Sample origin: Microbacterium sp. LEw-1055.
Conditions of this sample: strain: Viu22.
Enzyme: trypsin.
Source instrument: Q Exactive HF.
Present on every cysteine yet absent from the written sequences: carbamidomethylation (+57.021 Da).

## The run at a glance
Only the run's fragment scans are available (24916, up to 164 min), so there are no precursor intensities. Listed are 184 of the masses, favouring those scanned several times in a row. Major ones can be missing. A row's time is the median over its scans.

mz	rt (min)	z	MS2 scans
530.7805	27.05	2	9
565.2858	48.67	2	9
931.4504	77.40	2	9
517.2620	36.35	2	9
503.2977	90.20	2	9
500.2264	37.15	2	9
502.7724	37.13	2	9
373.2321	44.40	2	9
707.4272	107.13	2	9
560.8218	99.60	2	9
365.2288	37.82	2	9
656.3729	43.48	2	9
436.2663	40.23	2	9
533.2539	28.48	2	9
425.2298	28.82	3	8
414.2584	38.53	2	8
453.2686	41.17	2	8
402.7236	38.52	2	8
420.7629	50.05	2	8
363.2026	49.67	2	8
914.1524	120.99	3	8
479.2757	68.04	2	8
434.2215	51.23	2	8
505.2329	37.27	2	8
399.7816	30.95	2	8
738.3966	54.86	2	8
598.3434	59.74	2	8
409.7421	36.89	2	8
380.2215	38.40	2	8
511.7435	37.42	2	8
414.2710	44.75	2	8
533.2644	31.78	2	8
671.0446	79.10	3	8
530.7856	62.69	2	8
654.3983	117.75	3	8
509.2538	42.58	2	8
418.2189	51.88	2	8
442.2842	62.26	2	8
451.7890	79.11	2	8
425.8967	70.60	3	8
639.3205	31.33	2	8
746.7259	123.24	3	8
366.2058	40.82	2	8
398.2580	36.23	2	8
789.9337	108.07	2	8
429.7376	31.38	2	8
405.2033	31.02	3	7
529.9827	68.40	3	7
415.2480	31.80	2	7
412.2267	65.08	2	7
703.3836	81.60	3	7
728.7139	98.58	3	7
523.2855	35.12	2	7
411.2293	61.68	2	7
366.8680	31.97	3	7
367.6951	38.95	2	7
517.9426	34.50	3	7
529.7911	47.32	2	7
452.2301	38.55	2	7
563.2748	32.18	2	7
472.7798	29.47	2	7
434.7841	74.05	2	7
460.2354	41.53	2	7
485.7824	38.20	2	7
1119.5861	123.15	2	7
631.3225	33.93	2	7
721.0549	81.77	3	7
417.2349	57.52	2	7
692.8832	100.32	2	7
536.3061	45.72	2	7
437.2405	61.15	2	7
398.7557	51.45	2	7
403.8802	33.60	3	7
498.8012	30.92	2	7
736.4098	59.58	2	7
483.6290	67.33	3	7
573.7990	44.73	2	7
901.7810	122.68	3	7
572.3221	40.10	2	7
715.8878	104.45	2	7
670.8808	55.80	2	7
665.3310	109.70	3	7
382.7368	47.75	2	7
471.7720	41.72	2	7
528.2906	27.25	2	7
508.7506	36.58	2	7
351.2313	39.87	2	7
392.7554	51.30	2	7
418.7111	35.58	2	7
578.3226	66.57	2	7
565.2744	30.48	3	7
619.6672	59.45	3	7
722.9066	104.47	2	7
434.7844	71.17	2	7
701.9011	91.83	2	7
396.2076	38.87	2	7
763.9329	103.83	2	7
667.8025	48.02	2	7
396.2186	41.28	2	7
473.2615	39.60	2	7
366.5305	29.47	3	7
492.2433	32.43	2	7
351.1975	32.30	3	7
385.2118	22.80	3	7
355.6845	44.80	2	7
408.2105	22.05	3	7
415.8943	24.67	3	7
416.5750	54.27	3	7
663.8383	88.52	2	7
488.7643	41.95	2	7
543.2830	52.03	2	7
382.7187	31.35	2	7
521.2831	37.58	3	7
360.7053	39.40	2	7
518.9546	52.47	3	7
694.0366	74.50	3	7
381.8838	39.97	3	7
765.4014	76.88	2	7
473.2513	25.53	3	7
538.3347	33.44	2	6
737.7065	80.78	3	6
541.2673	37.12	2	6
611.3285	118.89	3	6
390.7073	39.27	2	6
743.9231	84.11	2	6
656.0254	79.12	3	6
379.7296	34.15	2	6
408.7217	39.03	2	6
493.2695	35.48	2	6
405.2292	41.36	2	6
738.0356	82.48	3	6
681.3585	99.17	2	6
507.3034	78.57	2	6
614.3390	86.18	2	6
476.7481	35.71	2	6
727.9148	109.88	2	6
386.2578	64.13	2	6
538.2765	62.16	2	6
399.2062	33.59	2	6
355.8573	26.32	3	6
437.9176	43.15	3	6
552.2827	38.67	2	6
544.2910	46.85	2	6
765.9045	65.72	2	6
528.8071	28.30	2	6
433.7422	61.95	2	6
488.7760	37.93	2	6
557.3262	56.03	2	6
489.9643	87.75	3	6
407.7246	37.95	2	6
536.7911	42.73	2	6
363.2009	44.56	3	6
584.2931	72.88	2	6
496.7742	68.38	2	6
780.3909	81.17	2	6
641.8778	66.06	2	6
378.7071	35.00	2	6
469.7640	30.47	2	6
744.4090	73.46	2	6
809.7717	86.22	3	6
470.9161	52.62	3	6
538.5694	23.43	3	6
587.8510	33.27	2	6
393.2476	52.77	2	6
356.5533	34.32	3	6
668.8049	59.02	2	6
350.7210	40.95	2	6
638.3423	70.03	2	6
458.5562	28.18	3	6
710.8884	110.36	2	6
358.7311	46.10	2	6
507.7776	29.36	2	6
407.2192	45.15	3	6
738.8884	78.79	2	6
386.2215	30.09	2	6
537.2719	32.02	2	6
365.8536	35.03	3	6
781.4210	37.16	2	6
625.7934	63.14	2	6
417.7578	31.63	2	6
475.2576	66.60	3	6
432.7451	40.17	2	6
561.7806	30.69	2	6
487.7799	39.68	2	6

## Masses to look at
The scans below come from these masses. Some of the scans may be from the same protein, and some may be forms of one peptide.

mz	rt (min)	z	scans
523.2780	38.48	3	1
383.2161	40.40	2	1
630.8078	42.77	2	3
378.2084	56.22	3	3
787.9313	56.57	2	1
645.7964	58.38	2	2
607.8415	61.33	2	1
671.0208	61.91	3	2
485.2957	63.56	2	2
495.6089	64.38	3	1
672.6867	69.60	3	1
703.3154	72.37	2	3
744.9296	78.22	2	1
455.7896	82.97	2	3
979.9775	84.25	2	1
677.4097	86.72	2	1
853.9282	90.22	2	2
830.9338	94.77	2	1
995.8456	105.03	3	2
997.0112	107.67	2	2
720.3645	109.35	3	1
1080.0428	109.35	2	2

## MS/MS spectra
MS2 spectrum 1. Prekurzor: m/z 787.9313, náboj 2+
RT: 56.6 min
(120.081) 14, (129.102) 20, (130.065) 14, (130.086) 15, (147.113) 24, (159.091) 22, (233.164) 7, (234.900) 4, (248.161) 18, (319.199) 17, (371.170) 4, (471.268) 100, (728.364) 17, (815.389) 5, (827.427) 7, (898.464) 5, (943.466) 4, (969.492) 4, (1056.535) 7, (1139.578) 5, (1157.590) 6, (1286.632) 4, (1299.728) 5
Best match: FLADRPDAGITVATK
P(correct): 99%
Fragment matches: 147.113 y1, 248.161 y2, 319.199 y3, 815.389 b7, 943.466 b9, 1056.535 b10, 1157.590 b11, 129.102 y1-H2O, 130.086 y1-NH3, 1139.578 b11-H2O, 233.164 a2, 120.081 imm F

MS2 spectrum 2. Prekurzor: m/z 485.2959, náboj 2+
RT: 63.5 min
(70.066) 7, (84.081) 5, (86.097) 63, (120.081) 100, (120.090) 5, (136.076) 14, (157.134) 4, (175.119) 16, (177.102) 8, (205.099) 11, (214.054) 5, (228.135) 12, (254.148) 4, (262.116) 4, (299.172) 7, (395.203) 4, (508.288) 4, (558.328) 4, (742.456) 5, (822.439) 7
Best match: LNALQAALR
P(correct): 99%
Fragment matches: 175.119 y1, 742.456 y7, 228.135 b2, 299.172 b3, 86.097 imm L/I

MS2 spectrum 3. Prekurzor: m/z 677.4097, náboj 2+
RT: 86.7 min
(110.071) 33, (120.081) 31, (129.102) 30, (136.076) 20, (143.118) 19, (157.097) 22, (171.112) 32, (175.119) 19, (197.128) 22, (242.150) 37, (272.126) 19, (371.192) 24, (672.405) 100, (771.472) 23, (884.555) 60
Best match: VAAEVLVPISSIR
P(correct): 99%
Fragment matches: 175.119 y1, 672.405 y6, 771.472 y7, 884.555 y8, 171.112 b2, 242.150 b3, 371.192 b4, 143.118 a2, 197.128 int VP, 272.126 int AAE

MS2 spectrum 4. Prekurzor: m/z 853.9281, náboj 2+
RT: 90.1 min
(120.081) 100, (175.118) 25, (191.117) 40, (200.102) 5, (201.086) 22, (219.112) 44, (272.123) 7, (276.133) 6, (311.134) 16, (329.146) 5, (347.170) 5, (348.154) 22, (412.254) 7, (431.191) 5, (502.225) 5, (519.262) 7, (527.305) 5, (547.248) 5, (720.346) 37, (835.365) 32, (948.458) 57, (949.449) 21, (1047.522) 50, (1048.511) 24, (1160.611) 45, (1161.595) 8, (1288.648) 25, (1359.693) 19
Best match: FAEAGALVIDNSSAWR
P(correct): 99%
Protein: a variant or close relative of Aspartate-semialdehyde dehydrogenase (NMQ05_13960, A0ACD4B3T0, Microbacterium maritypicum)
Fragment matches: 175.118 y1, 519.262 y4, 720.346 y6, 835.365 y7, 948.458 y8, 1047.522 y9, 1160.611 y10, 1288.648 y12, 1359.693 y13, 219.112 b2, 348.154 b3, 547.248 b6, 191.117 a2, 200.102 int AGA, 201.086 int AE, 272.123 int AEA, 329.146 int AEAG, 120.081 imm F

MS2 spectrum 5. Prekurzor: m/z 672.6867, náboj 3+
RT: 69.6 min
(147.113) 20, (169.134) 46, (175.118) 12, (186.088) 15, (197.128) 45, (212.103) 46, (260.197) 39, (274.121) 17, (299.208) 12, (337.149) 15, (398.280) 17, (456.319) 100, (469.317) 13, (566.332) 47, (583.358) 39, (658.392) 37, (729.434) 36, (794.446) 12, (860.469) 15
Best match: KGIVANPNCTTMAAMPVLK
P(correct): 99%
Protein: a variant or close relative of Aspartate-semialdehyde dehydrogenase (NMQ05_13960, A0ACD4B3T0, Microbacterium maritypicum)
Fragment matches: 147.113 y1, 260.197 y2, 456.319 y4, 658.392 y6, 729.434 y7, 860.469 y8, 299.208 b3, 398.280 b4, 469.317 b5, 583.358 b6, 794.446 b8, 566.332 b6-NH3, 169.134 int PV-CO, 186.088 int AN, 197.128 int PV, 212.103 int NP, 274.121 int MAA

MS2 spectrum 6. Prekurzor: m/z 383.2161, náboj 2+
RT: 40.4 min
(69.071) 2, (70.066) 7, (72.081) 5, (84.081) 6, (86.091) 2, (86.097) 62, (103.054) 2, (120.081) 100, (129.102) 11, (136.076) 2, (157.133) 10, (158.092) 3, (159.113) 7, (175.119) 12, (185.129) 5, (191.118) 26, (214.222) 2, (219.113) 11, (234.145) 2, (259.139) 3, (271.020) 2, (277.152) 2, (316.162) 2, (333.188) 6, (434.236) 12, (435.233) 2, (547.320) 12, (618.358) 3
Best match: FAITGTR
P(correct): 99%
Fragment matches: 175.119 y1, 333.188 y3, 434.236 y4, 547.320 y5, 618.358 y6, 219.113 b2, 158.092 y1-NH3, 259.139 y2-NH3, 316.162 y3-NH3, 191.118 a2, 157.133 int AI-CO, 185.129 int AI, 86.097 imm L/I, 120.081 imm F

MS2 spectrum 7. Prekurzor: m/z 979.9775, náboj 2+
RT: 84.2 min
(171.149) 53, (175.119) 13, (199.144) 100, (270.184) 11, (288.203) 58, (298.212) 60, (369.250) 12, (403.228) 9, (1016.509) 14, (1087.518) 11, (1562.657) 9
Best match: VVVVACDEAGNVDLDDLR
P(correct): 90%
Fragment matches: 175.119 y1, 288.203 y2, 403.228 y3, 1016.509 y9, 1562.657 y14, 199.144 b2, 298.212 b3, 171.149 a2, 369.250 int VVVA

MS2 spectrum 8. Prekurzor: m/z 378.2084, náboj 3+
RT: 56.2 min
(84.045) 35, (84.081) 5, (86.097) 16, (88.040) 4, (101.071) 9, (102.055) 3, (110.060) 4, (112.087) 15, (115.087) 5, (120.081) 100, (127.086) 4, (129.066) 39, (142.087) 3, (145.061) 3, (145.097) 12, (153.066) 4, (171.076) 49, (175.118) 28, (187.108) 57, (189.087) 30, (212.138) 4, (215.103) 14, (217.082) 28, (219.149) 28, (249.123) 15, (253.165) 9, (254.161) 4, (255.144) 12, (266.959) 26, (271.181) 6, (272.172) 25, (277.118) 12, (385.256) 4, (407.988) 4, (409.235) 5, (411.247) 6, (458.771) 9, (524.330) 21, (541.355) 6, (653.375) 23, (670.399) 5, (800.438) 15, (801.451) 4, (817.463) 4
Best match: TDVFELRPR
P(correct): 99%
Protein: ABC transporter ATP-binding protein (RSA3_12820, A0A147F5E1, Microbacterium testaceum)
Fragment matches: 175.118 y1, 272.172 y2, 541.355 y4, 271.181 y4 2+, 670.399 y5, 817.463 y6, 409.235 y6 2+, 458.771 y7 2+, 217.082 b2, 254.161 y2-H2O, 255.144 y2-NH3, 411.247 y3-NH3, 524.330 y4-NH3, 653.375 y5-NH3, 800.438 y6-NH3, 189.087 a2, 187.108 int DV-CO, 215.103 int DV, 249.123 int FE-CO, 277.118 int FE, 84.045 imm E-H2O, 86.097 imm L/I, 88.040 imm D, 102.055 imm E, 112.087 imm R-NH3, 120.081 imm F

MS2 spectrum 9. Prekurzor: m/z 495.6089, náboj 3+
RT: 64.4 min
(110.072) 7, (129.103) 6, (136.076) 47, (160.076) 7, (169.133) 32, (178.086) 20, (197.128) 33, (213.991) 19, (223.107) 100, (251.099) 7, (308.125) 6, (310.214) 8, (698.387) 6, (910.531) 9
Best match: SYGAPVIVHAITEK
P(correct): 90%
Fragment matches: 698.387 y6, 910.531 y8, 251.099 b2, 308.125 b3, 129.103 y1-H2O, 223.107 a2, 169.133 int PV-CO, 197.128 int PV, 310.214 int PVI, 110.072 imm H, 136.076 imm Y

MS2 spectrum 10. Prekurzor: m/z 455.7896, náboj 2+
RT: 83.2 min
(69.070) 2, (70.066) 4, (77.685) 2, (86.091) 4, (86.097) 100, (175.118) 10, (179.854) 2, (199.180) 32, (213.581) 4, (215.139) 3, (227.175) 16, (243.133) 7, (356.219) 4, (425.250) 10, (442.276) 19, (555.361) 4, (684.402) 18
Best match: ILELPGLR
P(correct): 99%
Protein: Aspartate-semialdehyde dehydrogenase (NMQ05_13960, A0ACD4B3T0, Microbacterium maritypicum)
Fragment matches: 175.118 y1, 442.276 y4, 555.361 y5, 684.402 y6, 227.175 b2, 356.219 b3, 425.250 y4-NH3, 199.180 a2, 215.139 int LE-CO, 243.133 int LE, 70.066 imm P, 86.097 imm L/I

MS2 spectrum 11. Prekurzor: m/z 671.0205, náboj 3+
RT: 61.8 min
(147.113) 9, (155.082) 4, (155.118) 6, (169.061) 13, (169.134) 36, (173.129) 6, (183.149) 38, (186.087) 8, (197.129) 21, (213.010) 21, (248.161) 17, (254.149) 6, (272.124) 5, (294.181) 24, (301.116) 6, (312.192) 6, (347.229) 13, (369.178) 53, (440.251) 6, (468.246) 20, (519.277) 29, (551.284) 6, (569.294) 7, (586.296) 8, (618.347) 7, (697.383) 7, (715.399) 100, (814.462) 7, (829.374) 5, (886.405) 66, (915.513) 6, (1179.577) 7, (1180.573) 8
Best match: GQDVRDTGGPITVPVGDVTK
P(correct): 99%
Fragment matches: 147.113 y1, 248.161 y2, 347.229 y3, 519.277 y5, 618.347 y6, 715.399 y7, 814.462 y8, 915.513 y9, 186.087 b2, 301.116 b3, 829.374 b8, 886.405 b9, 697.383 y7-H2O, 169.061 b2-NH3, 1179.577 b12-H2O, 1180.573 b12-NH3, 155.082 int GP, 169.134 int VP-CO, 197.129 int VP, 254.149 int PVG, 272.124 int VGD, 294.181 int PIT-H2O, 312.192 int PIT, 369.178 int PVGD, 468.246 int PVGDV, 569.294 int PVGDVT

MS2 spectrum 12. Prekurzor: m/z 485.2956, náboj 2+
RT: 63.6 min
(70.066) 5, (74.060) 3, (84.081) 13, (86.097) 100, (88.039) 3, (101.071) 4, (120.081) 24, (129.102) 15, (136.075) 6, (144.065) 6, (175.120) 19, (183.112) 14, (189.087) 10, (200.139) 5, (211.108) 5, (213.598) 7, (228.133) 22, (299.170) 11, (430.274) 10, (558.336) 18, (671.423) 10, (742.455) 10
Same precursor as scan 2 and at about the same time. The peaks in common include that scan's b2, b3, y1 and y7.
Best match: LNALQAALR
P(correct): 99%
Fragment matches: 175.120 y1, 430.274 y4, 558.336 y5, 671.423 y6, 742.455 y7, 228.133 b2, 299.170 b3, 211.108 b2-NH3, 200.139 a2, 86.097 imm L/I, 101.071 imm Q

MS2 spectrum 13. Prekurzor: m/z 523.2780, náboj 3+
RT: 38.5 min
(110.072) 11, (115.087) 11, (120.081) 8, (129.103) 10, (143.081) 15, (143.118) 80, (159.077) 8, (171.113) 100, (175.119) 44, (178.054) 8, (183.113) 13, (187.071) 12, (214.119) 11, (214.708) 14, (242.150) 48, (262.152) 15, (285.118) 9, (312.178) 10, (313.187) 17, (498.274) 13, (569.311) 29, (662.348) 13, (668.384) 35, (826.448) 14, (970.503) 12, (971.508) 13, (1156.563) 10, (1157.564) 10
Best match: VAAAVGEGSSAVASVHR
P(correct): 99%
Fragment matches: 175.119 y1, 312.178 y2, 498.274 y4, 569.311 y5, 668.384 y6, 826.448 y8, 970.503 y10, 1156.563 y12, 171.113 b2, 242.150 b3, 313.187 b4, 1157.564 b14, 143.118 a2, 115.087 int AA-CO, 143.081 int AA, 159.077 int SA, 187.071 int GE, 214.119 int AAA, 110.072 imm H, 971.508 y10 13C

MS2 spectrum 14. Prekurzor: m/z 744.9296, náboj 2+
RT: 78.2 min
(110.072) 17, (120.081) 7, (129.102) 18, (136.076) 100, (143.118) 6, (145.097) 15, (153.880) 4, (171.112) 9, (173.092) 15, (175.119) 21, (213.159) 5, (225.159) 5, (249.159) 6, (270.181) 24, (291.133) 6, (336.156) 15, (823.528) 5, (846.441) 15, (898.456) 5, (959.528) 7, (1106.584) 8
Best match: GLVLFISNDNLRK
P(correct): 70%
Could also be: GLVLFLSNDNLRK, 20%
The sequence fits with Ile and with Leu.
Protein: Aspartate-semialdehyde dehydrogenase (NMQ05_13960, A0ACD4B3T0, Microbacterium maritypicum)
Fragment matches for the first candidate: 846.441 y7, 1106.584 y9, 171.112 b2, 270.181 b3, 959.528 b9, 129.102 y1-H2O, 143.118 a2, 120.081 imm F

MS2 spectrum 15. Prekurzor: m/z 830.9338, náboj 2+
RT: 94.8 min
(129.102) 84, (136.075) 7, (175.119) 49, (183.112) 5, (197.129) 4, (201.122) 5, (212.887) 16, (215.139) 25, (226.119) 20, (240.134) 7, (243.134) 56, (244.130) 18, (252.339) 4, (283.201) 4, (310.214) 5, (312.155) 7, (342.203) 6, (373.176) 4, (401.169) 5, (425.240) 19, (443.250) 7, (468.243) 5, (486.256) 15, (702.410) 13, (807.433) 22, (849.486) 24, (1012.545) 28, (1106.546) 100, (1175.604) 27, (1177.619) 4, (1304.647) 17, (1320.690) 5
Best match: IDKEYYFSVLLDR
P(correct): 99%
Fragment matches: 175.119 y1, 702.410 y6, 849.486 y7, 425.240 y7 2+, 1012.545 y8, 1175.604 y9, 1304.647 y10, 486.256 b4, 468.243 b4-H2O, 201.122 a2, 136.075 imm Y
Further peaks fit a co-eluting peptide: LEVTLPSDTPFTSVR, charge 2, m/z 831.44; its peaks: 243.134 b2, 342.203 b3, 443.250 b4, 807.433 y7, 1106.546 y10

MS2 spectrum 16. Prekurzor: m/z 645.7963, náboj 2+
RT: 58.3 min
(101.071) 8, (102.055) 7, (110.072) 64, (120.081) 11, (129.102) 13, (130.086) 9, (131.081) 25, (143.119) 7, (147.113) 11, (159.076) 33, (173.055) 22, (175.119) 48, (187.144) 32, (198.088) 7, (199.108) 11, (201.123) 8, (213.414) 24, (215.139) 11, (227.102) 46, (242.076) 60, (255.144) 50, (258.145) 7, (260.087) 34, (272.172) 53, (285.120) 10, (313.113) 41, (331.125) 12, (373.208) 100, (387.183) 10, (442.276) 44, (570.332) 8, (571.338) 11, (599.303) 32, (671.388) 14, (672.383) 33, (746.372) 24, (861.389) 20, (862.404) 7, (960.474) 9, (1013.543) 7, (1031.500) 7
Best match: DGSAVDFPEPEK
P(correct): 99%
Protein: Aspartate-semialdehyde dehydrogenase (NMQ05_13960, A0ACD4B3T0, Microbacterium maritypicum)
Fragment matches: 147.113 y1, 373.208 y3, 599.303 y5, 746.372 y6, 861.389 y7, 960.474 y8, 1031.500 y9, 173.055 b2, 260.087 b3, 331.125 b4, 129.102 y1-H2O, 130.086 y1-NH3, 258.145 y2-H2O, 242.076 b3-H2O, 313.113 b4-H2O, 131.081 int SA-CO, 159.076 int SA, 199.108 int PE-CO, 227.102 int PE, 102.055 imm E, 120.081 imm F

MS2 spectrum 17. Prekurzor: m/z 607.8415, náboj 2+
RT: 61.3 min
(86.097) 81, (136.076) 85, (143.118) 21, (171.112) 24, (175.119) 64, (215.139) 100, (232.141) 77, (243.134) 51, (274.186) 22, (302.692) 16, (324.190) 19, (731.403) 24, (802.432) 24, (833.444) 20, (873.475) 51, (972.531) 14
Best match: EIVAAGTLGEVR
P(correct): 99%
Fragment matches: 175.119 y1, 274.186 y2, 731.403 y7, 802.432 y8, 873.475 y9, 243.134 b2, 324.190 b3-H2O, 215.139 a2, 143.118 int VA-CO, 171.112 int VA, 86.097 imm L/I

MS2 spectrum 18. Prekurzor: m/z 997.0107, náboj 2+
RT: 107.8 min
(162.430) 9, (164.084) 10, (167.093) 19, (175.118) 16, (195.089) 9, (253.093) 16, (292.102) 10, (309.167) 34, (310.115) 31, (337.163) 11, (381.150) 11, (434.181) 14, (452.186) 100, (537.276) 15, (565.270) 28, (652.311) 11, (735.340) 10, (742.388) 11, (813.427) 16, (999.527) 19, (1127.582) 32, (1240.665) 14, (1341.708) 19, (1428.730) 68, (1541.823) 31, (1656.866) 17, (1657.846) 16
Best match: AAGHDISTLQSVASFFVSR
P(correct): 99%
Protein: Transaldolase (tal, A0A147EZP3, Microbacterium testaceum)
Fragment matches: 175.118 y1, 742.388 y6, 813.427 y7, 999.527 y9, 1127.582 y10, 1240.665 y11, 1341.708 y12, 1428.730 y13, 1541.823 y14, 1656.866 y15, 337.163 b4, 452.186 b5, 565.270 b6, 652.311 b7, 434.181 b5-H2O, 735.340 b8-H2O, 309.167 a4, 537.276 a6, 167.093 int GH-CO, 195.089 int GH, 253.093 int HD, 310.115 int GHD, 381.150 int AGHD

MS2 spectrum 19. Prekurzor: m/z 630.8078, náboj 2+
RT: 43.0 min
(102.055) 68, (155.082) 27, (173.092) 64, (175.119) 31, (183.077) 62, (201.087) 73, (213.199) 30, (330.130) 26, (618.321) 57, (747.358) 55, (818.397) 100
Best match: EAELAEAETAAR
P(correct): 99%
Fragment matches: 175.119 y1, 618.321 y6, 747.358 y7, 818.397 y8, 201.087 b2, 330.130 b3, 183.077 b2-H2O, 102.055 a1, 173.092 a2

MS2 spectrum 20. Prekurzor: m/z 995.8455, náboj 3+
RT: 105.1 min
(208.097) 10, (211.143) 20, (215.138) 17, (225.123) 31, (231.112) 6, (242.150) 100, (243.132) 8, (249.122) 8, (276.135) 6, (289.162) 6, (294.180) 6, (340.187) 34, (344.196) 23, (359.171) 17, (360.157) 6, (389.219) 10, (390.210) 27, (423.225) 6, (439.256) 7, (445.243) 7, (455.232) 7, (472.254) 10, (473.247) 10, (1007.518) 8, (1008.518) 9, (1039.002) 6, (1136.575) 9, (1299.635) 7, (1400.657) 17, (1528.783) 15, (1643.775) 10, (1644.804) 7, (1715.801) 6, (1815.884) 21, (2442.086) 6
Best match: IQFTIEPLEVTADKTYEFENKVTGGR
P(correct): 90%
Fragment matches: 289.162 y3, 390.210 y4, 1007.518 y9, 1136.575 y10, 1299.635 y11, 1528.783 y13, 1815.884 y16, 242.150 b2, 389.219 b3, 225.123 b2-NH3, 472.254 b4-H2O, 473.247 b4-NH3, 211.143 int PL, 215.138 int TI, 231.112 int FT-H2O, 243.132 int IE, 249.122 int FT, 276.135 int QF, 340.187 int IEP, 439.256 int PLEV, 1008.518 y9 13C

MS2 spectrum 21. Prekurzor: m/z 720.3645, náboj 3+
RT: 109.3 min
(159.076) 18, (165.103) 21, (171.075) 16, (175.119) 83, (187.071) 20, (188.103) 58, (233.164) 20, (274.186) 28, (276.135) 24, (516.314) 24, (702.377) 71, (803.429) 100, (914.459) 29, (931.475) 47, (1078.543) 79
Best match: NTYGTGNFLIFQTGEEIVR
P(correct): 90%
Fragment matches: 175.119 y1, 274.186 y2, 516.314 y4, 702.377 y6, 803.429 y7, 931.475 y8, 1078.543 y9, 914.459 y8-NH3, 188.103 a2, 159.076 int GT, 187.071 int GE, 276.135 int FQ

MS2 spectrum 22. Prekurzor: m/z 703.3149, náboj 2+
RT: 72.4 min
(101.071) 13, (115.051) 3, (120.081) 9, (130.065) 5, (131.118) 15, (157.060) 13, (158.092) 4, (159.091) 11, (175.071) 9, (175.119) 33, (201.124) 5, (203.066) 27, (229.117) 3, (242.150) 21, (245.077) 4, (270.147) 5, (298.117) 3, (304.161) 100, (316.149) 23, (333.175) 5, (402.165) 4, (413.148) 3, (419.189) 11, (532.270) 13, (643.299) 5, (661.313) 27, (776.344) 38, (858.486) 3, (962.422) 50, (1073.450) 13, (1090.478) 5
Best match: SDLQWDEIDER
P(correct): 99%
Fragment matches: 175.119 y1, 304.161 y2, 419.189 y3, 532.270 y4, 661.313 y5, 776.344 y6, 962.422 y7, 1090.478 y8, 203.066 b2, 316.149 b3, 158.092 y1-NH3, 402.165 y3-NH3, 643.299 y5-H2O, 1073.450 y8-NH3, 175.071 a2, 201.124 int DL-CO, 229.117 int DL, 242.150 int LQ, 245.077 int DE, 101.071 imm Q, 159.091 imm W

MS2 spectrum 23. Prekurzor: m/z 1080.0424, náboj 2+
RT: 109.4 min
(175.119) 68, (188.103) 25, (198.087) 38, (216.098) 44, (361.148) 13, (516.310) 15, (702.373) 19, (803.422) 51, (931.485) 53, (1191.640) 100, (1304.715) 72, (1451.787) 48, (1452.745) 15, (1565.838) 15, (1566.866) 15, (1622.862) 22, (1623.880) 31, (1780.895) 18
The same neutral mass as scan 21, in a different charge state and at about the same time. Recurring here: scan 21's y1, y4, y6, y7 and y8.
Best match: NTYGTGNFLIFQTGEEIVR
P(correct): 99%
Fragment matches: 175.119 y1, 516.310 y4, 702.373 y6, 803.422 y7, 931.485 y8, 1191.640 y10, 1304.715 y11, 1451.787 y12, 1565.838 y13, 1622.862 y14, 1780.895 y16, 216.098 b2, 198.087 b2-H2O, 361.148 b3-H2O, 188.103 a2

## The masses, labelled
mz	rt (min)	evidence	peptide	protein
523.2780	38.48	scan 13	VAAAVGEGSSAVASVHR	-
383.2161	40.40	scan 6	FAITGTR	-
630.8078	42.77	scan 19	EAELAEAETAAR	-
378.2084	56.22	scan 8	TDVFELRPR	ABC transporter ATP-binding protein (A0A147F5E1)
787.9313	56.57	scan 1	FLADRPDAGITVATK	-
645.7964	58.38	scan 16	DGSAVDFPEPEK	Aspartate-semialdehyde dehydrogenase (A0ACD4B3T0)
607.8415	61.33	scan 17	EIVAAGTLGEVR	-
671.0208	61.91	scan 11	GQDVRDTGGPITVPVGDVTK	-
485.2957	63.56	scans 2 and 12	LNALQAALR	-
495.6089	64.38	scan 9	SYGAPVIVHAITEK	-
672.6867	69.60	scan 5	KGIVANPNCTTMAAMPVLK	a variant or close relative of Aspartate-semialdehyde dehydrogenase (A0ACD4B3T0)
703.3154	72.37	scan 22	SDLQWDEIDER	-
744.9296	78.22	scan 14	GLVLFISNDNLRK (I or L uncertain)	Aspartate-semialdehyde dehydrogenase (A0ACD4B3T0)
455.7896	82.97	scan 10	ILELPGLR	Aspartate-semialdehyde dehydrogenase (A0ACD4B3T0)
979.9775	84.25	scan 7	VVVVACDEAGNVDLDDLR	-
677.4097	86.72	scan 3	VAAEVLVPISSIR	-
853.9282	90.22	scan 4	FAEAGALVIDNSSAWR	a variant or close relative of Aspartate-semialdehyde dehydrogenase (A0ACD4B3T0)
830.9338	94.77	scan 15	IDKEYYFSVLLDR	-
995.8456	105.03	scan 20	IQFTIEPLEVTADKTYEFENKVTGGR	-
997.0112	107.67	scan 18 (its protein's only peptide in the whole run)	AAGHDISTLQSVASFFVSR	tal (rests on one peptide)
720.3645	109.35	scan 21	NTYGTGNFLIFQTGEEIVR	-
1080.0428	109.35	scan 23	NTYGTGNFLIFQTGEEIVR	-

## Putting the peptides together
- Scans 4, 5, 10, 14 and 16: 5 peptides of Aspartate-semialdehyde dehydrogenase (NMQ05_13960, A0ACD4B3T0, Microbacterium maritypicum) or of its close relatives.